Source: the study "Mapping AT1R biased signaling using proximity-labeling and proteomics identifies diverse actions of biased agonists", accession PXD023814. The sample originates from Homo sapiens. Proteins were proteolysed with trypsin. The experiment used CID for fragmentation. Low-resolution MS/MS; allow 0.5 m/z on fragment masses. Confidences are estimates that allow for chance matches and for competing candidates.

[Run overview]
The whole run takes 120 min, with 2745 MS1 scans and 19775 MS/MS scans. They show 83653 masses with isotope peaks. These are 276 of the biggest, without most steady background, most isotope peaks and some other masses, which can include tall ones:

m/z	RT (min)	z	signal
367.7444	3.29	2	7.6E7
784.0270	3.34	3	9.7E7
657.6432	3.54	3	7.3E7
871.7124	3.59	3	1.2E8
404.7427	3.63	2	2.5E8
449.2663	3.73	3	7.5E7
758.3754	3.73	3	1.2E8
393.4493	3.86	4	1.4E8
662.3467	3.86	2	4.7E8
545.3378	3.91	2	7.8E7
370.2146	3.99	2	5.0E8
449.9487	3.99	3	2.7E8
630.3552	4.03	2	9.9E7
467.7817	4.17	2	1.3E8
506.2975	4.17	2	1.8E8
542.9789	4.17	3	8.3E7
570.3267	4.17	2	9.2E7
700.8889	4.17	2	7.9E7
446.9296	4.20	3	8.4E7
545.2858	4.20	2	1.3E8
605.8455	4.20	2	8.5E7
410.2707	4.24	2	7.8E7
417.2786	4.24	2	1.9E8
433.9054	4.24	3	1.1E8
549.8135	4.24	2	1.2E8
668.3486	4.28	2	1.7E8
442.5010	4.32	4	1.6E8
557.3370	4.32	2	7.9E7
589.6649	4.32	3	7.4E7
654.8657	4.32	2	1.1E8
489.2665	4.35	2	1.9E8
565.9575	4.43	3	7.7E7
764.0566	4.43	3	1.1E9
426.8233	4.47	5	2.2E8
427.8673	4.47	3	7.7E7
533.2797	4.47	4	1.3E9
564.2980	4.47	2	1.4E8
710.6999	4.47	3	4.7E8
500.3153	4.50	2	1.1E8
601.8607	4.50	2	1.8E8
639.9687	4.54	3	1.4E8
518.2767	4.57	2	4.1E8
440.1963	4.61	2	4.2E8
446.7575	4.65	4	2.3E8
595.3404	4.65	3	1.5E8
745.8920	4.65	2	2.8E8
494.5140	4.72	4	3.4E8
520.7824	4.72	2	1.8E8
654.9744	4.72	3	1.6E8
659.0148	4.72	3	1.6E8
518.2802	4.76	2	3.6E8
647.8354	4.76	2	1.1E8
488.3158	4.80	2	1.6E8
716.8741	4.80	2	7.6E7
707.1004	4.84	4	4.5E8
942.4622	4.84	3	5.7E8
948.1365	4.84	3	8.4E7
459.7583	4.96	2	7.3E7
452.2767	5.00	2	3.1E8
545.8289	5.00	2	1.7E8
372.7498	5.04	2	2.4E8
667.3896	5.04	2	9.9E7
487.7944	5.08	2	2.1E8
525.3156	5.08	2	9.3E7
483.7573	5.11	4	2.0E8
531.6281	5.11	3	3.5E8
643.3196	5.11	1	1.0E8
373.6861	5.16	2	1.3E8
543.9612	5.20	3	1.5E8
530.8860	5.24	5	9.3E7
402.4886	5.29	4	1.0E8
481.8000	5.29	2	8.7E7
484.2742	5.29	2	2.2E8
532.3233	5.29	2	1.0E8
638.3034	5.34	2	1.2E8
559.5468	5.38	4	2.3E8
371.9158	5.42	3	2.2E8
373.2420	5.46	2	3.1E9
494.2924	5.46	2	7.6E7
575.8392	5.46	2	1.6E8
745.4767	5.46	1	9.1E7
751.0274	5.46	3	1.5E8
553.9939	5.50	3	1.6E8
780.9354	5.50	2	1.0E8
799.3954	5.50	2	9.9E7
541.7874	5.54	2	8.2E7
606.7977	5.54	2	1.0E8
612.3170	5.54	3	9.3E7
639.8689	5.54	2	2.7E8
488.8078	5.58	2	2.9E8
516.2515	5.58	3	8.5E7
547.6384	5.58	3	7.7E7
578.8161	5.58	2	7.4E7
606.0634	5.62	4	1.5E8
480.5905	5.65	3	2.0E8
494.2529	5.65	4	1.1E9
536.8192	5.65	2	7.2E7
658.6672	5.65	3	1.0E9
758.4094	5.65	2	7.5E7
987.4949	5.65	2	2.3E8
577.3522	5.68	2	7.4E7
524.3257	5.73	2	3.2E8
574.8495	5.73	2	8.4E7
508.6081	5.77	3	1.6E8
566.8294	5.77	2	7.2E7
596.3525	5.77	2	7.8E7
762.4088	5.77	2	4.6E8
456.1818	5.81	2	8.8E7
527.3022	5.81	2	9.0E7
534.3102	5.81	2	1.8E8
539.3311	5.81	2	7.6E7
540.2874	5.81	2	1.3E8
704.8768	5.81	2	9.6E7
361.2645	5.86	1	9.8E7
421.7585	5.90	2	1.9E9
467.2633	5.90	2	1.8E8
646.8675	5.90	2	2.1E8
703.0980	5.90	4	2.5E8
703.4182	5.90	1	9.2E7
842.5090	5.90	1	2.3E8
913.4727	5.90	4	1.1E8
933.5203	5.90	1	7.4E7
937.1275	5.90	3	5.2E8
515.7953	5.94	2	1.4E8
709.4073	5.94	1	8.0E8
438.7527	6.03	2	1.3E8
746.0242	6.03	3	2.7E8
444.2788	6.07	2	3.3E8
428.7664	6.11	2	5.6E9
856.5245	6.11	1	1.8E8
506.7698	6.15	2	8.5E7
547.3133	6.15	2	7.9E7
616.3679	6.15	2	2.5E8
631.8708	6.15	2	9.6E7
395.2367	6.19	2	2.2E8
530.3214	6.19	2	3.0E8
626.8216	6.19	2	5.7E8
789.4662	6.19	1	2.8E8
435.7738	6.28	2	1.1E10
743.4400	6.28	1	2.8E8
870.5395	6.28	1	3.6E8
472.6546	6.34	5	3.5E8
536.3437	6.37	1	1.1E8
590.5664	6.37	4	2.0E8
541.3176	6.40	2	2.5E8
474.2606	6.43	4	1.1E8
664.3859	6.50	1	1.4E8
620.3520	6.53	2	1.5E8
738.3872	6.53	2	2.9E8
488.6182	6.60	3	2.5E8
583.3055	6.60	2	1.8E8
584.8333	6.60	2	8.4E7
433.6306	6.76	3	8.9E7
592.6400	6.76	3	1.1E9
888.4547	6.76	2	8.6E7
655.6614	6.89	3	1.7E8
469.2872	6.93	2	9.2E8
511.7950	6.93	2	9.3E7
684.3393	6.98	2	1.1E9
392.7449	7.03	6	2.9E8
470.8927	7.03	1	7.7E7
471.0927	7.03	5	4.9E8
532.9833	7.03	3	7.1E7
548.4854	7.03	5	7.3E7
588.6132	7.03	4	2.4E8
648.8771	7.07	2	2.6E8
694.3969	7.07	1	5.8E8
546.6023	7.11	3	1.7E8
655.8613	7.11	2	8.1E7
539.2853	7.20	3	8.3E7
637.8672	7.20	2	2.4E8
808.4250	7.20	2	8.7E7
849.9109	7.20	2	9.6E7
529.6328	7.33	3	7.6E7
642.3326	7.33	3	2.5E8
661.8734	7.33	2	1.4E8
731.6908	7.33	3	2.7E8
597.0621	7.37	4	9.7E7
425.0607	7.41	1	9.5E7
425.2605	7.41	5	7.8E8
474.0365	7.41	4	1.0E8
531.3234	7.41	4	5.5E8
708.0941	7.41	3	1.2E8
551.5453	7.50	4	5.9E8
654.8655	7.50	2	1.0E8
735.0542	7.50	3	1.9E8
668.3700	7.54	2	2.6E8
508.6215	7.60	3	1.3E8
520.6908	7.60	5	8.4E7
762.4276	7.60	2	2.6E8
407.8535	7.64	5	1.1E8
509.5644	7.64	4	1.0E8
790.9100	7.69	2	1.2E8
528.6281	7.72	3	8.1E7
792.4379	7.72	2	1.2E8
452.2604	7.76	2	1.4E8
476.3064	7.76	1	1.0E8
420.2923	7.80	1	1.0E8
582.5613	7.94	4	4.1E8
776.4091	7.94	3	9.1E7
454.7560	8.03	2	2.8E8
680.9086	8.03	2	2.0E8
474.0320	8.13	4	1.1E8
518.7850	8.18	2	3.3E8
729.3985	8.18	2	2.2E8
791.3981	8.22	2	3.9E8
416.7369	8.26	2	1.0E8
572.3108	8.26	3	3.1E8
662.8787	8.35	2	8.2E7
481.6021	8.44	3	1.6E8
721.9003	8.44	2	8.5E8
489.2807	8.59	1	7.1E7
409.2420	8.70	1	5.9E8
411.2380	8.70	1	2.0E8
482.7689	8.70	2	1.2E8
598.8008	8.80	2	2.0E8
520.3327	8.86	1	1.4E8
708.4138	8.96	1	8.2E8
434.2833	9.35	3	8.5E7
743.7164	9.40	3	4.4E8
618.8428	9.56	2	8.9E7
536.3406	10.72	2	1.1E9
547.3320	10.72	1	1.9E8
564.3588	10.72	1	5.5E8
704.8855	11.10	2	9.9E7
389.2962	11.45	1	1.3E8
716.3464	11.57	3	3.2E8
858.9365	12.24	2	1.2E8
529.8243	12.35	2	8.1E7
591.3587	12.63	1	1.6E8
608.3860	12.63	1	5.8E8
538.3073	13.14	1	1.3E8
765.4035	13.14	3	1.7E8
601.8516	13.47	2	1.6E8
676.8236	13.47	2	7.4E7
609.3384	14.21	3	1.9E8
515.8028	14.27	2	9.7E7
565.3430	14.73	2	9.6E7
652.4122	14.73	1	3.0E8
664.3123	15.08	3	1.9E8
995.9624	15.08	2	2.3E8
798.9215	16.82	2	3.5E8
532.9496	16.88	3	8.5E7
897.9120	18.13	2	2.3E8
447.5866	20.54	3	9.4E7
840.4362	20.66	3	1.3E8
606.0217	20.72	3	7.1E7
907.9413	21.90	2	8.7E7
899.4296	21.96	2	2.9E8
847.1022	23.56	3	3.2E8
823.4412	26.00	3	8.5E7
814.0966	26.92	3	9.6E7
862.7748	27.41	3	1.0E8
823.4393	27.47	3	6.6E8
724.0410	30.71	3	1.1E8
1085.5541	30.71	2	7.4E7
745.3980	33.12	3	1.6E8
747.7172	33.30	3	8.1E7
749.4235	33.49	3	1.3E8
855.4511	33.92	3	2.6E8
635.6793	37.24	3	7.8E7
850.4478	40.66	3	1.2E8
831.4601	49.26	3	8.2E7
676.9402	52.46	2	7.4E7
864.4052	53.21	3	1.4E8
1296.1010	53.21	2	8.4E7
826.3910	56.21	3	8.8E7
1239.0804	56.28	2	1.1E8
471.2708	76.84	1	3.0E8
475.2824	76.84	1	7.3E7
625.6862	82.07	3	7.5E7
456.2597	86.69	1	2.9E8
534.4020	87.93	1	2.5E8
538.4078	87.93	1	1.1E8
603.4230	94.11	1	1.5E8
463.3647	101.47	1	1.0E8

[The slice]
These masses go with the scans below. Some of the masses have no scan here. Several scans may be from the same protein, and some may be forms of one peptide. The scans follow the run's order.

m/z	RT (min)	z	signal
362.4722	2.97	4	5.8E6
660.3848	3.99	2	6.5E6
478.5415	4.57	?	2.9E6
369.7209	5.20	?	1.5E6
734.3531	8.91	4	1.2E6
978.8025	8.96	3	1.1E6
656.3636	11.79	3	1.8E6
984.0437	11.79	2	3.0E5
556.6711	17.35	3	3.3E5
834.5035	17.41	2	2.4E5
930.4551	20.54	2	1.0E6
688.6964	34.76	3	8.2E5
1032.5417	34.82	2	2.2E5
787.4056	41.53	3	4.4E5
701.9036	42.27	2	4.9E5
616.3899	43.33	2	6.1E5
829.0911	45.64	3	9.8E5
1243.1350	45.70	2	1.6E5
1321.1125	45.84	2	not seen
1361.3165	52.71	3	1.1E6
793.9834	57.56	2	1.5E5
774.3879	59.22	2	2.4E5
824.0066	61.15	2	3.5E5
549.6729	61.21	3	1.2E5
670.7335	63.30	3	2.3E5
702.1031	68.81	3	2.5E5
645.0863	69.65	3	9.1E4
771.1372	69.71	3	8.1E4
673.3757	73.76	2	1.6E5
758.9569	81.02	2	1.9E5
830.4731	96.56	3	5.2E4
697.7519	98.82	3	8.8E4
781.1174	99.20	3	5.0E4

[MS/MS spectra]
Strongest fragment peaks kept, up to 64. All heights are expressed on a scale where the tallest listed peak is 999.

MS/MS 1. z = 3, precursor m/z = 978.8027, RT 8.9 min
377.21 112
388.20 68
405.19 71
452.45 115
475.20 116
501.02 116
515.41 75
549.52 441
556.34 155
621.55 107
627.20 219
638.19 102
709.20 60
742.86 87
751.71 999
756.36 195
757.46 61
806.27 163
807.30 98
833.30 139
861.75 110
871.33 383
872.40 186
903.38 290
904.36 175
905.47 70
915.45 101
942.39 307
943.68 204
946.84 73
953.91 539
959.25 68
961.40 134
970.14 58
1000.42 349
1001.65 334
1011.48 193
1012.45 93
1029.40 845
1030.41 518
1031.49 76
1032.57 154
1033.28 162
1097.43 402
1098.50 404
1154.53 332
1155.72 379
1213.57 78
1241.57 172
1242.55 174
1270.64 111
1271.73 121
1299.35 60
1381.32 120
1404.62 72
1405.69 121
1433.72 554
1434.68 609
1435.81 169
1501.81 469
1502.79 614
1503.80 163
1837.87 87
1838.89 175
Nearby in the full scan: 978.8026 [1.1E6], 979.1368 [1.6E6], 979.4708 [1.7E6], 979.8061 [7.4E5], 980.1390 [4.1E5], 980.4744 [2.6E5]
Call: [TMT6plex]-ASPAAEDASPSGYPYSGPPPPAYHYR, probability 0.99
Source protein: USP6 N-terminal-like protein (USP6NL, Q92738)
Peak identities:
- y13++, 751.71
- b9, 1029.40
- b13 isotope, 1434.68
- b13, 1433.72
- y17++, 953.91
- b9 isotope, 1030.41
- y13, 1501.81
- y9++ or y14-H2O+++, 549.52
- a10, 1098.50
- y9, 1097.43
- b7, 871.33
- y8, 1000.42
- y10, 1154.53
- b8, 942.39
- y7, 903.38
- b5, 627.20
- b6, 756.36
- b9-H2O, 1011.48
- b7 isotope, 872.40
- y7 isotope, 904.36
- a12, 1242.55
- y11, 1241.57
- y6, 806.27
- b4, 556.34
- y19++, 1032.57
- y14++, 833.30
- y3, 475.20
- y7++, 452.45
- b12, 1270.64
- y15++, 861.75
- y11++, 621.55
- y4, 638.19
- y6 isotope, 807.30
- b9-H2O isotope, 1012.45
- b17, 1837.87
- b11, 1213.57
- b9++, 515.41
- y12, 1404.62
- b2, 388.20
- b6 isotope, 757.46
- b24++, 1299.35
- y5, 709.20

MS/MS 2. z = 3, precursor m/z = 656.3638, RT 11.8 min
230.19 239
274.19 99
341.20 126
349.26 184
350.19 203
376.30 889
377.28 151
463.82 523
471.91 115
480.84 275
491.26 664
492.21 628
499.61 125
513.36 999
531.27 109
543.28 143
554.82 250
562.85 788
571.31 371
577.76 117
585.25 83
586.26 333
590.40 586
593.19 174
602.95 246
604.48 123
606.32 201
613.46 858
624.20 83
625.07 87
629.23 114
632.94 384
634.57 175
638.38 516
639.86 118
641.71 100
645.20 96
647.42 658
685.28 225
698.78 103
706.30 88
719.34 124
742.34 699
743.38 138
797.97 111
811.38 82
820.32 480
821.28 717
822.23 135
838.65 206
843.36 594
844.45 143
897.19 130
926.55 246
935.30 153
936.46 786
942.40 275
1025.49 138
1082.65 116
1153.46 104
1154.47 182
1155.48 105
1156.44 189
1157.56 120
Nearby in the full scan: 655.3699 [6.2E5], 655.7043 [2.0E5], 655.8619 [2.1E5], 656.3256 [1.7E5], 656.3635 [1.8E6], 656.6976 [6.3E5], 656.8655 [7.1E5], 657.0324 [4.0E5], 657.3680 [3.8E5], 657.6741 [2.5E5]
Call: [TMT6plex]-VEQPQDVVTGNPTVVR, probability 0.99
Source protein: Ras GTPase-activating-like protein IQGAP3 (IQGAP3, Q86VI3)
Peak identities:
- b9++, 613.46
- b8++, 562.85
- y7, 742.34
- y8, 843.36
- y15++, 820.32
- b10-H2O++, 632.94
- y5, 571.31
- b3, 586.26
- y9, 942.40
- b6, 926.55
- y6, 685.28
- y11, 1156.44
- y8 isotope, 844.45
- y7 isotope, 743.38
- b7, 1025.49
- b15++, 897.19
- b9-H2O++, 604.48
- y11 isotope, 1157.56
- y9++, 471.91
- b13++, 797.97
- b11++, 698.78
- b10++, 641.71
- y2, 274.19
- b5, 811.38

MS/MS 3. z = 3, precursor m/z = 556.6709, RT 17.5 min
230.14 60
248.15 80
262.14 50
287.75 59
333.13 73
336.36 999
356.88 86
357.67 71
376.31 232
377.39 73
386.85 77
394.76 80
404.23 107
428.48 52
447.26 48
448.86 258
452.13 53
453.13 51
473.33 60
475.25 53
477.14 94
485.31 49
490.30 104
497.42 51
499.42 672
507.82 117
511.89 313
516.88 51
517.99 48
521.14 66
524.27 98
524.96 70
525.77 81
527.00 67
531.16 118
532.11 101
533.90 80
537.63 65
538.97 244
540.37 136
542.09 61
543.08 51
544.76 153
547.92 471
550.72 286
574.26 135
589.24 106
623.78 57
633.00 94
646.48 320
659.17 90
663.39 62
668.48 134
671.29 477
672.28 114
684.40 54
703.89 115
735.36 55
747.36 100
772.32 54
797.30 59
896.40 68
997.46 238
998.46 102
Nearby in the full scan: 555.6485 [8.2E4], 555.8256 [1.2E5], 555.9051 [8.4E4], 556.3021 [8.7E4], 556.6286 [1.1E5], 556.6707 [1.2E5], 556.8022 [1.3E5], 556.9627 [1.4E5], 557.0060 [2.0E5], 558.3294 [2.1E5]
Call: [TMT6plex]-EEPVIVTPPTK[TMT6plex], probability 0.99
Source protein: Spindle and kinetochore-associated protein 3 (SKA3, Q8IX90)
Peak identities:
- y4++, 336.36
- b7++, 499.42
- y4, 671.29
- b8++, 547.92
- b10++ or y10-H2O++, 646.48
- parent-H2O+++, 550.72
- b6++, 448.86
- b8-H2O++, 538.97
- b7, 997.46
- y1, 376.31
- y3, 574.26
- y4 isotope, 672.28
- b7-H2O++, 490.30
- b7 isotope, 998.46
- y2, 477.14
- y5++, 386.85
- y1 isotope, 377.39
- b6, 896.40
- y3++, 287.75
- b5, 797.30
- b4, 684.40
- y5, 772.32

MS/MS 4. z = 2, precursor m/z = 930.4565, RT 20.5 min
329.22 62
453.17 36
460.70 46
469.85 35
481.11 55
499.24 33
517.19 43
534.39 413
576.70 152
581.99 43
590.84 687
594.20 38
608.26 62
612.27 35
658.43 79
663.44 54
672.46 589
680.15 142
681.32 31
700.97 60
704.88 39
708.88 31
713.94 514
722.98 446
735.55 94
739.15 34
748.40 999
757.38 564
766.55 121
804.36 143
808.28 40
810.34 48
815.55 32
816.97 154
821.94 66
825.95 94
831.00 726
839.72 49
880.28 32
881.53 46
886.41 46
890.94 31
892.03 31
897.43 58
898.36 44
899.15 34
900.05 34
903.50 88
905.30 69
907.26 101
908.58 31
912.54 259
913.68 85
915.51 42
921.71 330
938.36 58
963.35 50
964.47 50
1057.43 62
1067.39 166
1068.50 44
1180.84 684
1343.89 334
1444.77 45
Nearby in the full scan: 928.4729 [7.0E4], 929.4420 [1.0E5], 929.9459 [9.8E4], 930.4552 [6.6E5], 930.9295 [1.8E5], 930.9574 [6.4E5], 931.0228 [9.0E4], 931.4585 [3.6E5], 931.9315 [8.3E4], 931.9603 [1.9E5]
Call: [TMT6plex]-QHLDSQEIYTSFY, probability 0.99
Source protein: USP6 N-terminal-like protein (USP6NL, Q92738)
Peak identities:
- b8++, 590.84
- b9++, 672.46
- b10++ or b4, 722.98
- b7++, 534.39
- parent-H2O++, 921.71
- b7, 1067.39
- y5, 680.15
- b11++, 766.55
- b3, 608.26
- y2, 329.22
- b6, 938.36
- b5, 810.34
- b10, 1444.77
- b7 isotope, 1068.50
- y4, 517.19
- y4-H2O, 499.24
- y5 isotope, 681.32

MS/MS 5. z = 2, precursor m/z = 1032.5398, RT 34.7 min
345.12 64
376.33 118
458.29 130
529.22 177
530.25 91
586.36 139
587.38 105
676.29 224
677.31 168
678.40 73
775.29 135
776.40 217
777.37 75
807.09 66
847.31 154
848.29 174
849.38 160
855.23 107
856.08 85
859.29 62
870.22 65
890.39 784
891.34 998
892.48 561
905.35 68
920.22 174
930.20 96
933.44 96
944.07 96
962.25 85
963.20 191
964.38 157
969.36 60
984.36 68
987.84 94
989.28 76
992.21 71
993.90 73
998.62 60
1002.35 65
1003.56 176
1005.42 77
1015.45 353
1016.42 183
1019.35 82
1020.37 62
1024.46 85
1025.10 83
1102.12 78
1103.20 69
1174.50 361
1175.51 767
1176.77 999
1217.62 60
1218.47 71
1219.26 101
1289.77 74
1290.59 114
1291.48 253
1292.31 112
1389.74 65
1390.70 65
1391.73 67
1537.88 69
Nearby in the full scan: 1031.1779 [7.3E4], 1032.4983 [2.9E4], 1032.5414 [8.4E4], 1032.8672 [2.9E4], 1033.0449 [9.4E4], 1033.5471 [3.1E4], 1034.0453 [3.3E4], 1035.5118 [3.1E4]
Call: [TMT6plex]-DLAFVDPDDC[Carbamidomethyl]TPLK[TMT6plex], probability 0.99
Source protein: Metal transporter CNNM4 (CNNM4, Q6P4Q7) (or a close relative)
Peak identities:
- b6, 890.39
- y8, 1174.50
- b4, 676.29
- b3, 529.22
- y5, 847.31
- y3, 586.36
- b5, 775.29
- b2, 458.29
- y1, 376.33
- parent-NH3++, 1024.46
- b1, 345.12
- b7-H2O, 969.36
- b9, 1217.62

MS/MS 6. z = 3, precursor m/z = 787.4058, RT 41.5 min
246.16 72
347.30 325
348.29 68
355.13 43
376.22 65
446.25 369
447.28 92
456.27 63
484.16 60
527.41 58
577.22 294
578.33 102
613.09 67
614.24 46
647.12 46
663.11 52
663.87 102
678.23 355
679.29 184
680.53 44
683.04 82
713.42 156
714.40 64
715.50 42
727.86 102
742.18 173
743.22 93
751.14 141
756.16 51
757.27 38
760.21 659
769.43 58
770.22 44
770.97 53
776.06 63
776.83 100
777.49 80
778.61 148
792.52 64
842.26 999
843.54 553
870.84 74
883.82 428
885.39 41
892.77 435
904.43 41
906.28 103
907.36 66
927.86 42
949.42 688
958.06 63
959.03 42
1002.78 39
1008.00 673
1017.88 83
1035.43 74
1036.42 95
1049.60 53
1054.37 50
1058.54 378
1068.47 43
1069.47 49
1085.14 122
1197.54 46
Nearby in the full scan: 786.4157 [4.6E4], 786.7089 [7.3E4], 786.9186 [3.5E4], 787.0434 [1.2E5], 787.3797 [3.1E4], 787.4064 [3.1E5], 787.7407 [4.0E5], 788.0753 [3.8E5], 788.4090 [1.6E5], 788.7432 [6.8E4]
Call: [TMT6plex]-LIAWEPEQEEEVTMVTAR, probability 0.99
Source protein: Protein sidekick-2 (SDK2, Q58EX2)
Peak identities:
- b12++ or b5, 842.26
- b15++, 1008.00
- y13++, 760.21
- b13++, 892.77
- y4, 446.25
- y6, 678.23
- y3, 347.30
- y5, 577.22
- y6 isotope, 679.29
- b4, 713.42
- y13-H2O++ or y13-NH3++, 751.14
- y8, 906.28
- y5 isotope, 578.33
- b10++, 727.86
- y4 isotope, 447.28
- y7, 777.49
- y9, 1035.43
- y2, 246.16
- y8 isotope, 907.36
- b11++, 792.52
- b4 isotope, 714.40
- b2, 456.27
- b14++, 958.06
- b3, 527.41
- b7, 1068.47

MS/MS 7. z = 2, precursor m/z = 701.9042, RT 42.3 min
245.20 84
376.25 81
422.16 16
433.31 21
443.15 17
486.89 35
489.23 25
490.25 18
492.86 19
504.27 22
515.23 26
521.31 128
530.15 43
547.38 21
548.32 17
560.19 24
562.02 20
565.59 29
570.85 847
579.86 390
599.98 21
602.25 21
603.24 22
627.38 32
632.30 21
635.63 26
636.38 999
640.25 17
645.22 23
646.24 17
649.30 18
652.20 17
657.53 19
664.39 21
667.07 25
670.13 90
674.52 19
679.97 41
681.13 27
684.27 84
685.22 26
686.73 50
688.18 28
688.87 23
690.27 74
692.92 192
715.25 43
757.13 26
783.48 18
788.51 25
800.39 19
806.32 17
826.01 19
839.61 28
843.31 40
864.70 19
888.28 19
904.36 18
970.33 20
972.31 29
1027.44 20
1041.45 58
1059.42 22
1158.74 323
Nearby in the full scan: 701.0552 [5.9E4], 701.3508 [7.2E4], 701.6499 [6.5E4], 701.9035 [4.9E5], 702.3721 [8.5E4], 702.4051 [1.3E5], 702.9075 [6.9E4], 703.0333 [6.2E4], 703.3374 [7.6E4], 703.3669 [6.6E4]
Call: [TMT6plex]-DGLSIQESVLL, probability 0.99
Source protein: USP6 N-terminal-like protein (USP6NL, Q92738)
Peak identities:
- b9, 1158.74
- parent-H2O++, 692.92
- y6-H2O, 670.13
- y2, 245.20
- b5, 715.25
- b6, 843.31
- b7, 972.31
- y6, 688.18
- b3, 515.23
- y5, 560.19
- b8, 1059.42
- b4, 602.25

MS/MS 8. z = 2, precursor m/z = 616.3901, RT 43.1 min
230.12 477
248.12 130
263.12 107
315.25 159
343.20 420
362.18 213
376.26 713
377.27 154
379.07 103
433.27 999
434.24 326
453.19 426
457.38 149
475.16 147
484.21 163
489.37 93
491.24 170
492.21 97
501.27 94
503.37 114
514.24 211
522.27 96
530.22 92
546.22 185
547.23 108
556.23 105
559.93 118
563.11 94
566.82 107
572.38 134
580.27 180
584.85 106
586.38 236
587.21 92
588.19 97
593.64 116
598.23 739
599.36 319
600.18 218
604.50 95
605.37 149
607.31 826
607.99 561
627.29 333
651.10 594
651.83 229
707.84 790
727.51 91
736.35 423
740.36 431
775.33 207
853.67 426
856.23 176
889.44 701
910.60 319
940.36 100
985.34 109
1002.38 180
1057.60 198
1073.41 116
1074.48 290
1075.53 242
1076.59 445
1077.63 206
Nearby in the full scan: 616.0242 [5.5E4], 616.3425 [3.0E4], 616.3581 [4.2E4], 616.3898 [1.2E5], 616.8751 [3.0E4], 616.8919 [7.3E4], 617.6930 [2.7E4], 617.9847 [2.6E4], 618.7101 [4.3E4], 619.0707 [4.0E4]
Call: [TMT6plex]-INGILLGFR, probability 0.99
Source protein: Protein sidekick-2 (SDK2, Q58EX2)
Peak identities:
- parent-H2O++, 607.31
- y8, 889.44
- b5, 740.36
- b6, 853.67
- b1, 343.20
- b4, 627.29
- b7, 910.60
- y3-NH3, 362.18
- b3, 514.24
- y7, 775.33
- b8, 1057.60
- a1, 315.25
- b2, 457.38
- y5, 605.37
- y4-NH3, 475.16
- y3, 379.07

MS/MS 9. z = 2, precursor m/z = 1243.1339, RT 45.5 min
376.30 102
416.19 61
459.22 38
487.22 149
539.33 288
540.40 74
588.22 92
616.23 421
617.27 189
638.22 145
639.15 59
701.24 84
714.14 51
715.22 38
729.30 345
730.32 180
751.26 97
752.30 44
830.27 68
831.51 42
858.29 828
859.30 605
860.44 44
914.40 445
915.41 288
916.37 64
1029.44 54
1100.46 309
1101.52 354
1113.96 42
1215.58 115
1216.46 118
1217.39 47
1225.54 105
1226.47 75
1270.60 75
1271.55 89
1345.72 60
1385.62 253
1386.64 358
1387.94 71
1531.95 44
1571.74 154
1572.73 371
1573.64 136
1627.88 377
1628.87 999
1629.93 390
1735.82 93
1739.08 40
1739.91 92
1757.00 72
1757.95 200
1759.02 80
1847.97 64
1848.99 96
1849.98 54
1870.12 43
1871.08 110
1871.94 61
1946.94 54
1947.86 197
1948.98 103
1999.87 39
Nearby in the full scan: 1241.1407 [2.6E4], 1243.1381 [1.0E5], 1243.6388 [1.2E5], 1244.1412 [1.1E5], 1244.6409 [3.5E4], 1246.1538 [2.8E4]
Call: [TMT6plex]-EGAEIEPWEDADYLVYK[TMT6plex], probability 0.99
Source protein: USP6 N-terminal-like protein (USP6NL, Q92738)
Peak identities:
- b6, 858.29
- y5, 914.40
- b4, 616.23
- y11, 1627.88
- b5, 729.30
- y7, 1100.46
- y2, 539.33
- y5 isotope, 915.41
- b10, 1385.62
- b4 isotope, 617.27
- b5 isotope, 730.32
- b12, 1571.74
- b3, 487.22
- y3, 638.22
- y8, 1215.58
- y1, 376.30
- y4, 751.26
- a4, 588.22
- y12-NH3, 1739.91
- a5, 701.24
- b9, 1270.60
- y2 isotope, 540.40
- y12, 1757.00
- a6, 830.27
- b14, 1847.97
- b2, 416.19
- y3 isotope, 639.15
- b15, 1946.94
- y6, 1029.44
- y4 isotope, 752.30
- y13, 1870.12
- a3, 459.22

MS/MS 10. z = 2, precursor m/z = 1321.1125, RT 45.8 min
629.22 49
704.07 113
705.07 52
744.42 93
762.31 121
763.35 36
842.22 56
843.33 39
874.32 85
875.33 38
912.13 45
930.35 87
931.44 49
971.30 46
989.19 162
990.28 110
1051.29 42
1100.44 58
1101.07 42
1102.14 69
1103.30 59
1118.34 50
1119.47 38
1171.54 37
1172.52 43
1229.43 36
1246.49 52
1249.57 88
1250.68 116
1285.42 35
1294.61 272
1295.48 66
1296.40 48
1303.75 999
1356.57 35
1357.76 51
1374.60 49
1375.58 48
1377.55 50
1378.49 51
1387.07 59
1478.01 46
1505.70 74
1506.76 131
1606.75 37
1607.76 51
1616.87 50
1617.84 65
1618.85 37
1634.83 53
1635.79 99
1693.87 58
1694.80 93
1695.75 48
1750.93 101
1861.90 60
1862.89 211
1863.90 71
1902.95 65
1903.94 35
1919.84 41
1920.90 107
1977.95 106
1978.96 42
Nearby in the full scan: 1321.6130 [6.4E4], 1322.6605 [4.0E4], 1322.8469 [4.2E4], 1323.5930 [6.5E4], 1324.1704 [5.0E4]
Call: no confident match

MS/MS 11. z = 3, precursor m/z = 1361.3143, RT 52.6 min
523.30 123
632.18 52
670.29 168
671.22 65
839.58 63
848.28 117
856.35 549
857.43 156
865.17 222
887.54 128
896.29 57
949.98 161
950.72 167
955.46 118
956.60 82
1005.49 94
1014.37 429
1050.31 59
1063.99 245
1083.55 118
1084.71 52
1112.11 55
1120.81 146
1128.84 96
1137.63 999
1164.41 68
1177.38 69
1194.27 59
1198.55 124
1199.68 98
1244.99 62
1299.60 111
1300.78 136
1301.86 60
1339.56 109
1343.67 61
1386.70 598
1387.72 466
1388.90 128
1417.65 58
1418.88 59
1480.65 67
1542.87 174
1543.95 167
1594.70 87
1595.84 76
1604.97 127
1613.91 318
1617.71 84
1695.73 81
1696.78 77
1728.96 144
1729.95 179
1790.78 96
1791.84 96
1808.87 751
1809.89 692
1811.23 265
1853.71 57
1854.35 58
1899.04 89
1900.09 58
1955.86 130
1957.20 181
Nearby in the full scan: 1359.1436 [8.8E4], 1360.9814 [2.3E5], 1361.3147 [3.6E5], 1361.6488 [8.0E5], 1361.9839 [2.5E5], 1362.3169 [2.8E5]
Call: [TMT6plex]-TDADSESDNSDNNTIFVQGLGEGVSTDQVGEFFK[TMT6plex] as its M+1 isotope, probability 0.40 or [TMT6plex]-TDADSESDNSDNNTIFVQ[Deamidated]GLGEGVSTDQVGEFFK[TMT6plex], probability 0.35 or [TMT6plex]-TDADSESDNSDNNTIFVQGLGEGVSTDQ[Deamidated]VGEFFK[TMT6plex], probability 0.05 or none of these, probability 0.20
Source protein: TATA-binding protein-associated factor 2N (TAF15, Q92804)
Peak identities for the leading candidate:
- b15, 1808.87
- b15 isotope, 1809.89
- y10, 1386.70
- y5, 856.35
- y10 isotope, 1387.72
- y17++, 1014.37
- y18++, 1063.99
- y14++, 865.17
- y14 isotope, 1729.95
- y12, 1542.87
- y3, 670.29
- y12 isotope, 1543.95
- y16++, 949.98
- y5 isotope, 857.43
- b19++, 1120.81
- y14, 1728.96
- b16, 1955.86
- y8, 1198.55
- y2, 523.30
- y6, 955.46
- y7, 1083.55
- b6, 848.28
- y9, 1299.60
- y8 isotope, 1199.68
- b15-H2O isotope, 1791.84
- b15-H2O, 1790.78
- y16, 1899.04
- b13, 1594.70
- y28++, 1617.71
- y6 isotope, 956.60
- b14, 1695.73
- b14 isotope, 1696.78
- b13 isotope, 1595.84
- b20++, 1177.38
- b9, 1164.41
- b12, 1480.65
- y3 isotope, 671.22
- y5-NH3, 839.58
- b8, 1050.31
- y16 isotope, 1900.09
- b33++, 1853.71
- b4, 632.18
- y7 isotope, 1084.71

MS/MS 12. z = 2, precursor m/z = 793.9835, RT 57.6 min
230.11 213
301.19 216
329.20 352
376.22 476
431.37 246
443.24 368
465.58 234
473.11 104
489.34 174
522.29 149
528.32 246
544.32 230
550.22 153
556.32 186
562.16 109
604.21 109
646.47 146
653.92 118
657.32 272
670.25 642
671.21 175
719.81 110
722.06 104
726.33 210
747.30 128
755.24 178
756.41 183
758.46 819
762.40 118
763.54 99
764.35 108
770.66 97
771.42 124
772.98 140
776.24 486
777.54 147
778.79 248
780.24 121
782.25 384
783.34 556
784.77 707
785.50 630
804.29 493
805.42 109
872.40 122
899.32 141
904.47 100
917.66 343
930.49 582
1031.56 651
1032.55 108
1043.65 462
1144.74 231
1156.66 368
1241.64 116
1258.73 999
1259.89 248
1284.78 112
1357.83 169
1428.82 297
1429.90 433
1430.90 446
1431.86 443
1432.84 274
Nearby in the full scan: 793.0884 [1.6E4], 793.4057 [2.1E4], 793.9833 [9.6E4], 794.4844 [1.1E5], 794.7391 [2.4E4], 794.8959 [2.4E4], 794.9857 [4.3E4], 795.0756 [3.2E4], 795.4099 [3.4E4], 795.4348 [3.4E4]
Call: [TMT6plex]-VNLNIFLLGAAGR, probability 0.99
Source protein: Prominin-1 (PROM1, O43490)
Peak identities:
- y12, 1258.73
- parent-H2O++, 784.77
- y10, 1031.56
- b4, 670.25
- b6, 930.49
- b5, 783.34
- y8, 804.29
- b7, 1043.65
- b2, 443.24
- b8, 1156.66
- b1, 329.20
- y9, 917.66
- y7, 657.32
- y12 isotope, 1259.89
- a3, 528.32
- y11, 1144.74
- y6, 544.32
- a1, 301.19
- b3, 556.32
- b4 isotope, 671.21
- y12-NH3, 1241.64
- b10, 1284.78
- y8 isotope, 805.42
- y10 isotope, 1032.55

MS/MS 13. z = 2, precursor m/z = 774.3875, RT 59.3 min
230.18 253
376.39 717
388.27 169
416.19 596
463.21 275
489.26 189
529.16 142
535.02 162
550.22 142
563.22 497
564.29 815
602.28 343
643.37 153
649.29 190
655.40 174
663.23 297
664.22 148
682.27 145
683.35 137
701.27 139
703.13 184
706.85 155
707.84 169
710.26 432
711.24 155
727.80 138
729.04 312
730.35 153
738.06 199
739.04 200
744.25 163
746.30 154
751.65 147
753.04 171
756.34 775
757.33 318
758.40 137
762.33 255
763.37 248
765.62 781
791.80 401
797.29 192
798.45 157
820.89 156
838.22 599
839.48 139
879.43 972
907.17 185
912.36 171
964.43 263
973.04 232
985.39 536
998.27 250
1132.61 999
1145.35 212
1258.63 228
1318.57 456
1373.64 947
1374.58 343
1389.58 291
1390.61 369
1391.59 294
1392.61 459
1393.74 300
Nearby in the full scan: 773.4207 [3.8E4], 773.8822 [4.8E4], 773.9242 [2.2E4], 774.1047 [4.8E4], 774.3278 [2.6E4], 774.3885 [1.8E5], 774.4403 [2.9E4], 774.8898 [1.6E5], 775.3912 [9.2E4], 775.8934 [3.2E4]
Call: [TMT6plex]-WFFQC[Carbamidomethyl]FLDR, probability 0.99
Source protein: USP6 N-terminal-like protein (USP6NL, Q92738)
Peak identities:
- y8, 1132.61
- b8, 1373.64
- parent-H2O++, 765.62
- y6, 838.22
- b1, 416.19
- y7, 985.39
- b2, 563.22
- y5, 710.26
- b8 isotope, 1374.58
- b5, 998.27
- b7, 1258.63
- b6, 1145.35
- a1, 388.27
- y5 isotope, 711.24
- a3, 682.27
- y4, 550.22

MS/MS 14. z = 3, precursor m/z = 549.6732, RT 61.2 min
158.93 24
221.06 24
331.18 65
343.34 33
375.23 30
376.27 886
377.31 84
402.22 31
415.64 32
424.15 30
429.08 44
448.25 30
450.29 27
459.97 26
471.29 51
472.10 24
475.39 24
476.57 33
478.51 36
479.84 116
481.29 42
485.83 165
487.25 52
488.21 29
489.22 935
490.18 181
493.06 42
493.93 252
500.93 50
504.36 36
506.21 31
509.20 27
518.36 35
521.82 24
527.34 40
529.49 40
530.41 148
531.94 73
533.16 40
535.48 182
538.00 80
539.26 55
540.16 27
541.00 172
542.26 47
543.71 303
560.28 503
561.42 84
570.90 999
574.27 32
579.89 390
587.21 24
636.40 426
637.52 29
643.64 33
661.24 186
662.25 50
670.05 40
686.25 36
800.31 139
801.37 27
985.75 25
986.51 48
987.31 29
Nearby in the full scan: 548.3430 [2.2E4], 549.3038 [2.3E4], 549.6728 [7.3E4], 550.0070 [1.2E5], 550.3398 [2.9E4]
Call: [TMT6plex]-LPVFNWTALK[TMT6plex], probability 0.99
Source protein: Formin-like protein 3 (FMNL3, Q8IVF7)
Peak identities:
- b8-H2O++, 570.90
- y2, 489.22
- y1, 376.27
- y3, 560.28
- b9++, 636.40
- b8++, 579.89
- parent-H2O+++, 543.71
- b6++, 493.93
- y4, 661.24
- b7-H2O++, 535.48
- y2 isotope, 490.18
- b5, 800.31
- y1 isotope, 377.31
- y3 isotope, 561.42
- b3, 539.26
- y4 isotope, 662.25
- b6, 986.51
- y3-H2O, 542.26
- y6++, 481.29
- b4, 686.25
- y5++, 424.15
- b5 isotope, 801.37
- Imm-W, 158.93

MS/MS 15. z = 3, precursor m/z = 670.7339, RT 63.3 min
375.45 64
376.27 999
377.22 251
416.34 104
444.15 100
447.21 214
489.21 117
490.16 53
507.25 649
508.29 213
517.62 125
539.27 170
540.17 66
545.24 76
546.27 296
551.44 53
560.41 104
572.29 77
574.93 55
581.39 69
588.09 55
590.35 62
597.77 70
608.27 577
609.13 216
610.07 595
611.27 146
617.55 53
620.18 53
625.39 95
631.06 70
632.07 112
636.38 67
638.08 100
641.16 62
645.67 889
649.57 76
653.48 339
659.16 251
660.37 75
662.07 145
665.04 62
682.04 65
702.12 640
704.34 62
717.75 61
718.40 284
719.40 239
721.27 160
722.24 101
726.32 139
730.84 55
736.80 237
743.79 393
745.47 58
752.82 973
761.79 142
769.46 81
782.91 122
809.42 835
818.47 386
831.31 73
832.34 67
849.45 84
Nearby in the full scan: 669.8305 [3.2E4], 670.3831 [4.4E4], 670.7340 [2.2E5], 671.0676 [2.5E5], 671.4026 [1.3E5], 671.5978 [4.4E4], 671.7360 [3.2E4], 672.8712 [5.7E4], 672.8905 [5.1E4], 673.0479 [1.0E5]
Call: [TMT6plex]-YLLVPAFQGALTMK[TMT6plex], probability 0.99
Source protein: Immunoglobulin-binding protein 1 (IGBP1, P78318)
Peak identities:
- y1, 376.27
- y12++ or b12++, 752.82
- b10++, 645.67
- y13++, 809.42
- y2, 507.25
- b11++, 702.12
- b9++, 610.07
- y3, 608.27
- b4, 718.40
- y1 isotope, 377.22
- y3 isotope, 609.13
- y2 isotope, 508.29
- y4, 721.27
- y7++ or y2-H2O, 489.21
- y6, 849.45
- b8++, 581.39
- y4-NH3, 704.34

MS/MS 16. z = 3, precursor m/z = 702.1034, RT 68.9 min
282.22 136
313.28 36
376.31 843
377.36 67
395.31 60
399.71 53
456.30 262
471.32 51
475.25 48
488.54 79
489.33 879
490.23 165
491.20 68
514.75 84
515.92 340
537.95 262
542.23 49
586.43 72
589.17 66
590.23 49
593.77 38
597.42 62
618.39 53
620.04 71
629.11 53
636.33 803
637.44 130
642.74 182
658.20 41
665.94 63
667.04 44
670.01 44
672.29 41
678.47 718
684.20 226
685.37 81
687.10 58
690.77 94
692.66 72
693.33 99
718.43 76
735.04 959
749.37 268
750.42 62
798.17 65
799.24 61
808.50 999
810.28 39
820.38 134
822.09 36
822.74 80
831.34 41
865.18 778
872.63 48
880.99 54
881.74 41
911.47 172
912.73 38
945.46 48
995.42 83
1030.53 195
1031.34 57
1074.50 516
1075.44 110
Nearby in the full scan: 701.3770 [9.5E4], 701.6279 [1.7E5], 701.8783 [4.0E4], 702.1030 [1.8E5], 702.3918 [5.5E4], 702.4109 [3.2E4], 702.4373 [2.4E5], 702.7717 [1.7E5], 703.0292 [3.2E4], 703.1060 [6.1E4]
Call: [TMT6plex]-LQQAQLYPIAIFIK[TMT6plex], probability 0.99
Source protein: Disks large homolog 3 (DLG3, Q92796)
Peak identities:
- b12++, 808.50
- b11++, 735.04
- y2, 489.33
- y1, 376.31
- y3, 636.33
- b13++, 865.18
- b10++, 678.47
- b7, 1074.50
- y7++, 515.92
- y4, 749.37
- b7++, 537.95
- b6++, 456.30
- y7, 1030.53
- b9++, 642.74
- b6, 911.47
- y2 isotope, 490.23
- y5, 820.38
- y3 isotope, 637.44
- b7 isotope, 1075.44
- b8++, 586.43
- y1 isotope, 377.36
- y4 isotope, 750.42
- y8++, 597.42
- y7 isotope, 1031.34
- y3-H2O, 618.39

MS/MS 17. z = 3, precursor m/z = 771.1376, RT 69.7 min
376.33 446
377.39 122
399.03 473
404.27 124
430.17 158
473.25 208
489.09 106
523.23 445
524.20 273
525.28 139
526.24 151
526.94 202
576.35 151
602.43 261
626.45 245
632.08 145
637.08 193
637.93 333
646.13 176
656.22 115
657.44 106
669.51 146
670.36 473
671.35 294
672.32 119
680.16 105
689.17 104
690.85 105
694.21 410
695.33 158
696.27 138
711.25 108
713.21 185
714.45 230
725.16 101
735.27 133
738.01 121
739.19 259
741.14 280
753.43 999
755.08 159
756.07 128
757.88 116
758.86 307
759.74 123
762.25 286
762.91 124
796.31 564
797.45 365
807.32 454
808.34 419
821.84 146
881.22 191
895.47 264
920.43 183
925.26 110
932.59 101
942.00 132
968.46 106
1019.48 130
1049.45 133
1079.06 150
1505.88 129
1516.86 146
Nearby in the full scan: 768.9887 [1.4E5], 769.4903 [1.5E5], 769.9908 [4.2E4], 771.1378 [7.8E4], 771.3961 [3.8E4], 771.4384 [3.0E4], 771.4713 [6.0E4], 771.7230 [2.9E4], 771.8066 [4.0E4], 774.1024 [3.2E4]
Call: [TMT6plex]-LSPVSPALGVLQLHFFK[TMT6plex], probability 0.99
Source protein: tRNA wybutosine-synthesizing protein 4 (LCMT2, O60294)
Peak identities:
- b13++, 753.43
- y3, 670.36
- y4, 807.32
- y1, 376.33
- y2, 523.23
- b15++, 895.47
- b4, 626.45
- b5, 713.21
- y5, 920.43
- b2, 430.17
- b9++, 526.24
- b14++, 821.84
- y15++, 942.00
- y4++, 404.27
- y1 isotope, 377.39
- b16++, 968.46

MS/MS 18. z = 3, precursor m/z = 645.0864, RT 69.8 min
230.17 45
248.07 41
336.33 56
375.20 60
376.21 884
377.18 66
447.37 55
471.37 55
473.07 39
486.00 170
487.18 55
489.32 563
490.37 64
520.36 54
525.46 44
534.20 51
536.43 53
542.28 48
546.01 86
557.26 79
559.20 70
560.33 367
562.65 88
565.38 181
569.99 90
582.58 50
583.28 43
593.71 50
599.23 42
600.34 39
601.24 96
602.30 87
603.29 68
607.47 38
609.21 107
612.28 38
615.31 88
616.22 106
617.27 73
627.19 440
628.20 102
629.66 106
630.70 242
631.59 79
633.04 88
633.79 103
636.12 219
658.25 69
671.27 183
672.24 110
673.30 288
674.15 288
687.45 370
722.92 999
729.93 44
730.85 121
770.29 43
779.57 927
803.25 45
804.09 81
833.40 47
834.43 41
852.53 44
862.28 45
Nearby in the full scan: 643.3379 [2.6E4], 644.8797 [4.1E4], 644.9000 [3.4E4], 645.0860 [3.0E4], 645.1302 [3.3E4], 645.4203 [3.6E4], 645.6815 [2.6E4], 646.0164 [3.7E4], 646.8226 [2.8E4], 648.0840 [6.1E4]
Call: [TMT6plex]-HLGVILPAVMLALK[TMT6plex], probability 0.99
Source protein: Stalled ribosome sensor GCN1 (GCN1, Q92616)
Peak identities:
- b12++, 722.92
- b13++, 779.57
- y1, 376.21
- y2, 489.32
- b11++, 687.45
- y3, 560.33
- y4, 673.30
- b10++, 630.70
- b9++, 565.38
- y1 isotope, 377.18
- y2 isotope, 490.37
- b5++, 375.20
- y8++, 536.43
- y3-H2O, 542.28

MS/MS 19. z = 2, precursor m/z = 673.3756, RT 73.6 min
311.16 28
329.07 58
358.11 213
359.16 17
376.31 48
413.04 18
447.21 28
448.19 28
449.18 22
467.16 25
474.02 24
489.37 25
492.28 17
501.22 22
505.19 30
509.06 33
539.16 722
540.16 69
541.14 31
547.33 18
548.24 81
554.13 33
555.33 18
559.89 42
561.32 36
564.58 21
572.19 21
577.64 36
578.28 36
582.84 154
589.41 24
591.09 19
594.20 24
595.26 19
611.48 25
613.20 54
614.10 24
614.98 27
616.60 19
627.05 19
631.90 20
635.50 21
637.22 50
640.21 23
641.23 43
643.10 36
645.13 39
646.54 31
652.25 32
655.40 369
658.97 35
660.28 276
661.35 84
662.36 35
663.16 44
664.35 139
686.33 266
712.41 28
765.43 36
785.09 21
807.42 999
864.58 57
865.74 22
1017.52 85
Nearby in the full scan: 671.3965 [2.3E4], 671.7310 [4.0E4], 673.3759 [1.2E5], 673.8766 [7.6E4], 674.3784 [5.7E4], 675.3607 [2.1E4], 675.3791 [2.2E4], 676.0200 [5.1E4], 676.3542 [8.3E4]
Call: [TMT6plex]-FALVFPLM[Oxidation]Y, probability 0.98
Source protein: Succinate dehydrogenase cytochrome b560 subunit, mitochondrial (SDHC, Q99643)
Peak identities:
- b5, 807.42
- y4, 539.16
- b4, 660.28
- y5, 686.33
- parent-H2O++, 664.35
- b7, 1017.52
- b4 isotope, 661.35
- y4 isotope, 540.16
- y2, 329.07
- b3, 561.32
- b2, 448.19

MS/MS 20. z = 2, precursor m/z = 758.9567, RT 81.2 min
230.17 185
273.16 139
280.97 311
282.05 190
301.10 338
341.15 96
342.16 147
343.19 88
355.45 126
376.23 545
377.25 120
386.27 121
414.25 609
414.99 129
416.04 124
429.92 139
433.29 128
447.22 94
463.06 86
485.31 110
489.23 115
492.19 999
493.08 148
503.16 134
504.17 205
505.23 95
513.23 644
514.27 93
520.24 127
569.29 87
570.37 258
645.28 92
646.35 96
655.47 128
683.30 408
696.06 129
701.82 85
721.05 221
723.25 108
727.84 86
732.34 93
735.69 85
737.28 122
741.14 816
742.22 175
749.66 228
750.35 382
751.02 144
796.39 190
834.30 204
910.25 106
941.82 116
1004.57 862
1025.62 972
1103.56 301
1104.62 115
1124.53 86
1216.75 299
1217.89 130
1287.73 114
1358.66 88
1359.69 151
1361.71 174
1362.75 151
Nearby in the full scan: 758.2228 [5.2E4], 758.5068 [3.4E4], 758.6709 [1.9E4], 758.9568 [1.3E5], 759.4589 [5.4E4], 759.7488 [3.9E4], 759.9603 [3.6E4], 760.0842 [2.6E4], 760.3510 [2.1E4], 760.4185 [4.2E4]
Call: [TMT6plex]-ALVGLLNDLFGR, probability 0.99
Source protein: Adenylate cyclase type 9 (ADCY9, O60503)
Peak identities:
- y4, 492.19
- b8, 1025.62
- y9, 1004.57
- b3, 513.23
- b2, 414.25
- b5, 683.30
- parent-H2O++, 750.35
- b1, 301.10
- y10, 1103.56
- y11, 1216.75
- b4, 570.37
- y6, 721.05
- y7, 834.30
- b6, 796.39
- y4 isotope, 493.08
- a1, 273.16
- y11 isotope, 1217.89
- a5, 655.47
- a2, 386.27
- y10 isotope, 1104.62
- a3, 485.31
- b3 isotope, 514.27

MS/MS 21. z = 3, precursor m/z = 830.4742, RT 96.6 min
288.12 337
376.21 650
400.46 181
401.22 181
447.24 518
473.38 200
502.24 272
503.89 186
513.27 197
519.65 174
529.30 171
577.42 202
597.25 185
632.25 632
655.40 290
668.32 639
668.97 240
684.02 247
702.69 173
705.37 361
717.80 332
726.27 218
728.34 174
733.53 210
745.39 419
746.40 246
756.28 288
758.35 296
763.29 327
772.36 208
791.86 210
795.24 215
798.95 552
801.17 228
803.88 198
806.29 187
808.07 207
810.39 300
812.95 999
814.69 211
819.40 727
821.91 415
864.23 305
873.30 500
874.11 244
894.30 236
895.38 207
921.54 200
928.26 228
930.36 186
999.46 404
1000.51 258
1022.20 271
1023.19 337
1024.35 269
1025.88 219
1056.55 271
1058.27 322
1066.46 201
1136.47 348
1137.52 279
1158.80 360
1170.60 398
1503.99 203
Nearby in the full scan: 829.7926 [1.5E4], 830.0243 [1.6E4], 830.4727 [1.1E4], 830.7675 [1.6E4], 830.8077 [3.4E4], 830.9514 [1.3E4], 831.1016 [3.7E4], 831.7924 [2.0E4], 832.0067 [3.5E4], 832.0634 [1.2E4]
Call: [TMT6plex]-AVIAATGSVGPTVLEMFNTLLR, probability 0.99
Source protein: Protein EFR3 homolog B (EFR3B, Q9Y2G0)
Peak identities:
- b13-H2O++, 668.32
- b15++, 798.95
- b9, 999.46
- y9, 1136.47
- y2, 288.12
- y12++, 717.80
- y6, 763.29
- b16++, 864.23
- b5, 655.40
- b6, 756.28
- y9 isotope, 1137.52
- y4, 502.24
- b10, 1056.55
- b9 isotope, 1000.51
- y11++, 668.97
- y7, 894.30
- y14++, 795.24
- b11++, 577.42
- b3, 513.27
- y3, 401.22
- a6, 728.34

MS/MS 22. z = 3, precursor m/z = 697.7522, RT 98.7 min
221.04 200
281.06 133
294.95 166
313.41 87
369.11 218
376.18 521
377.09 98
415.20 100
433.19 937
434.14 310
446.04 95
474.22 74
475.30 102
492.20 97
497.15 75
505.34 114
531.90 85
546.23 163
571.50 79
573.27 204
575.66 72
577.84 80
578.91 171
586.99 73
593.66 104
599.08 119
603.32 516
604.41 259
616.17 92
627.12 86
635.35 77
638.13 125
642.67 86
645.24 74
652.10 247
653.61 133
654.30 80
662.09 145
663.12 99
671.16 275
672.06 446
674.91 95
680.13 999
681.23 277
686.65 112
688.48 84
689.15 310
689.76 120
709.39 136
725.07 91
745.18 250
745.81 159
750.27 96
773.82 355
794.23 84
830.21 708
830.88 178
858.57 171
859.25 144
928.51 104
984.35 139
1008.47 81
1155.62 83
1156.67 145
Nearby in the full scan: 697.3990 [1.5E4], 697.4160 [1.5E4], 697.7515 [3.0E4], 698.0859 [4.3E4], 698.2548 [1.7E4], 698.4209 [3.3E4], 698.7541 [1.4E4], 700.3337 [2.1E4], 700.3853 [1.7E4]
Call: [TMT6plex]-IIDPLNLFWFGIGK[TMT6plex], probability 0.99
Source protein: Prominin-1 (PROM1, O43490)
Peak identities:
- y2, 433.19
- b12++, 830.21
- y1, 376.18
- y4, 603.32
- b11++, 773.82
- y2 isotope, 434.14
- y4 isotope, 604.41
- b10++, 745.18
- b13++, 858.57
- y3, 546.23
- y8++, 599.08
- y2-H2O, 415.20
- y1 isotope, 377.09
- y5, 750.27
- b8, 1155.62
- b7, 1008.47
- b3, 571.50

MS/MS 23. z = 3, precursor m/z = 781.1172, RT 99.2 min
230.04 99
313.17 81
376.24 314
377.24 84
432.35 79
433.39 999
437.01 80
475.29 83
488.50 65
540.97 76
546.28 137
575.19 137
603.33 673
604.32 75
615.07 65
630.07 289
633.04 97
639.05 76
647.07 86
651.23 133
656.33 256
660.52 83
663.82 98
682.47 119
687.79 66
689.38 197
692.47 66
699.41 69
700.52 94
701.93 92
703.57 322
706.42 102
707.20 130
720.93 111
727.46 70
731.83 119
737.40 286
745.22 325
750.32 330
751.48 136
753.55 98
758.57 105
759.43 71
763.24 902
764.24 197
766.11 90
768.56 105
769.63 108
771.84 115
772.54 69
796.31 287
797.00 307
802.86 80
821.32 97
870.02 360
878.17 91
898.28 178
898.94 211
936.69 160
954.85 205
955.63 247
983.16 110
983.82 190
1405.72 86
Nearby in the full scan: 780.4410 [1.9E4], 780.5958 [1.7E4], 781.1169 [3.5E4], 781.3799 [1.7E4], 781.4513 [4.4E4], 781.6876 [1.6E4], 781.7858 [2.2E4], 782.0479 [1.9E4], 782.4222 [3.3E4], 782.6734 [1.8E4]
Compared with scan 22, the neutral mass is about 250.09 Da heavier. Shared peaks include that scan's y1, y2, y3, y4 and y5. Moved by the same mass, divided by the ion's charge: scan 22's b3 to 821.32 (b5 here), b8 to 1405.72 (b10 here), b10++ to 870.02 (b12++ here), b11++ to 898.94 (b13++ here), b12++ to 954.85 (b14++ here).
Call: [TMT6plex]-SYIIDPLNLFWFGIGK[TMT6plex], probability 0.99
Source protein: Prominin-1 (PROM1, O43490)
Peak identities:
- y2, 433.39
- y4, 603.33
- b12++, 870.02
- y5, 750.32
- b10++, 703.57
- y1, 376.24
- b9++, 630.07
- b11++, 796.31
- y9++, 656.33
- b13++, 898.94
- b14++, 954.85
- b15++, 983.82
- y6, 936.69
- b3-H2O, 575.19
- y3, 546.28
- y5 isotope, 751.48
- b4, 706.42
- b5, 821.32
- b10, 1405.72
- y1 isotope, 377.24
- y4 isotope, 604.32

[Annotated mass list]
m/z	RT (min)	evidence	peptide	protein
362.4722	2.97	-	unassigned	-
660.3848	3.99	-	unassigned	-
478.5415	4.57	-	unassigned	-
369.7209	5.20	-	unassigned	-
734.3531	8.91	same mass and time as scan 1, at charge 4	[TMT6plex]-ASPAAEDASPSGYPYSGPPPPAYHYR	USP6NL
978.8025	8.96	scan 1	[TMT6plex]-ASPAAEDASPSGYPYSGPPPPAYHYR	USP6NL
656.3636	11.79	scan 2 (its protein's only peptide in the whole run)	[TMT6plex]-VEQPQDVVTGNPTVVR	IQGAP3 (rests on one peptide)
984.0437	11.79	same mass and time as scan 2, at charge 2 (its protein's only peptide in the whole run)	[TMT6plex]-VEQPQDVVTGNPTVVR	IQGAP3 (rests on one peptide)
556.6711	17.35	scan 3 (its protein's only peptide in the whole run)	[TMT6plex]-EEPVIVTPPTK[TMT6plex]	SKA3 (rests on one peptide)
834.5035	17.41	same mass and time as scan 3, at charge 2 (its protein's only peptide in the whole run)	[TMT6plex]-EEPVIVTPPTK[TMT6plex]	SKA3 (rests on one peptide)
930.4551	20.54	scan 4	[TMT6plex]-QHLDSQEIYTSFY	USP6NL
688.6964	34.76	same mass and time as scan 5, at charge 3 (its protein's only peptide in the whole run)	[TMT6plex]-DLAFVDPDDC[Carbamidomethyl]TPLK[TMT6plex]	CNNM4 (or a close relative) (rests on one peptide)
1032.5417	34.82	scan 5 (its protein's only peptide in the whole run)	[TMT6plex]-DLAFVDPDDC[Carbamidomethyl]TPLK[TMT6plex]	CNNM4 (or a close relative) (rests on one peptide)
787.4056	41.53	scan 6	[TMT6plex]-LIAWEPEQEEEVTMVTAR	SDK2
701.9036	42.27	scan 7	[TMT6plex]-DGLSIQESVLL	USP6NL
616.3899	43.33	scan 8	[TMT6plex]-INGILLGFR	SDK2
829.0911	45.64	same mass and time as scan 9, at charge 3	[TMT6plex]-EGAEIEPWEDADYLVYK[TMT6plex]	USP6NL
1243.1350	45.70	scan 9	[TMT6plex]-EGAEIEPWEDADYLVYK[TMT6plex]	USP6NL
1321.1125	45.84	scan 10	unassigned	-
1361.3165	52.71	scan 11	[TMT6plex]-TDADSESDNSDNNTIFVQGLGEGVSTDQVGEFFK[TMT6plex] as its M+1 isotope (modification uncertain)	TAF15
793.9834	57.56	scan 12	[TMT6plex]-VNLNIFLLGAAGR	PROM1
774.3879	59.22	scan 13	[TMT6plex]-WFFQC[Carbamidomethyl]FLDR	USP6NL
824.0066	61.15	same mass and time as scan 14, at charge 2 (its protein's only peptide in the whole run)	[TMT6plex]-LPVFNWTALK[TMT6plex]	FMNL3 (rests on one peptide)
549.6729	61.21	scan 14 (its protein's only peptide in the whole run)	[TMT6plex]-LPVFNWTALK[TMT6plex]	FMNL3 (rests on one peptide)
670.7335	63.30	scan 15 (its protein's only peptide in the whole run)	[TMT6plex]-YLLVPAFQGALTMK[TMT6plex]	IGBP1 (rests on one peptide)
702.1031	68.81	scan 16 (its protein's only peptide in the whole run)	[TMT6plex]-LQQAQLYPIAIFIK[TMT6plex]	DLG3 (rests on one peptide)
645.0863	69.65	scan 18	[TMT6plex]-HLGVILPAVMLALK[TMT6plex]	GCN1
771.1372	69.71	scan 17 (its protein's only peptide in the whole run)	[TMT6plex]-LSPVSPALGVLQLHFFK[TMT6plex]	LCMT2 (rests on one peptide)
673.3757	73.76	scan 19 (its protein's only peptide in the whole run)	[TMT6plex]-FALVFPLM[Oxidation]Y	SDHC (rests on one peptide)
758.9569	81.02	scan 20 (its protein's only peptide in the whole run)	[TMT6plex]-ALVGLLNDLFGR	ADCY9 (rests on one peptide)
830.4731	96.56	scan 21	[TMT6plex]-AVIAATGSVGPTVLEMFNTLLR	EFR3B
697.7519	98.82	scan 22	[TMT6plex]-IIDPLNLFWFGIGK[TMT6plex]	PROM1
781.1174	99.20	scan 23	[TMT6plex]-SYIIDPLNLFWFGIGK[TMT6plex]	PROM1

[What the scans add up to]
- Scans 1, 4, 7, 9 and 13: 5 peptides of USP6 N-terminal-like protein (USP6NL, Q92738). These scans cover residues 27-43, 251-263, 267-275, 790-815 and 818-828 of its 828 residues.
- Scans 6 and 8: 2 peptides of Protein sidekick-2 (SDK2, Q58EX2). These scans cover residues 829-846 and 1530-1538 of its 2172 residues.
- Scans 12, 22 and 23: 3 peptides of Prominin-1 (PROM1, O43490). These scans cover residues 603-615 and 785-800 of its 865 residues.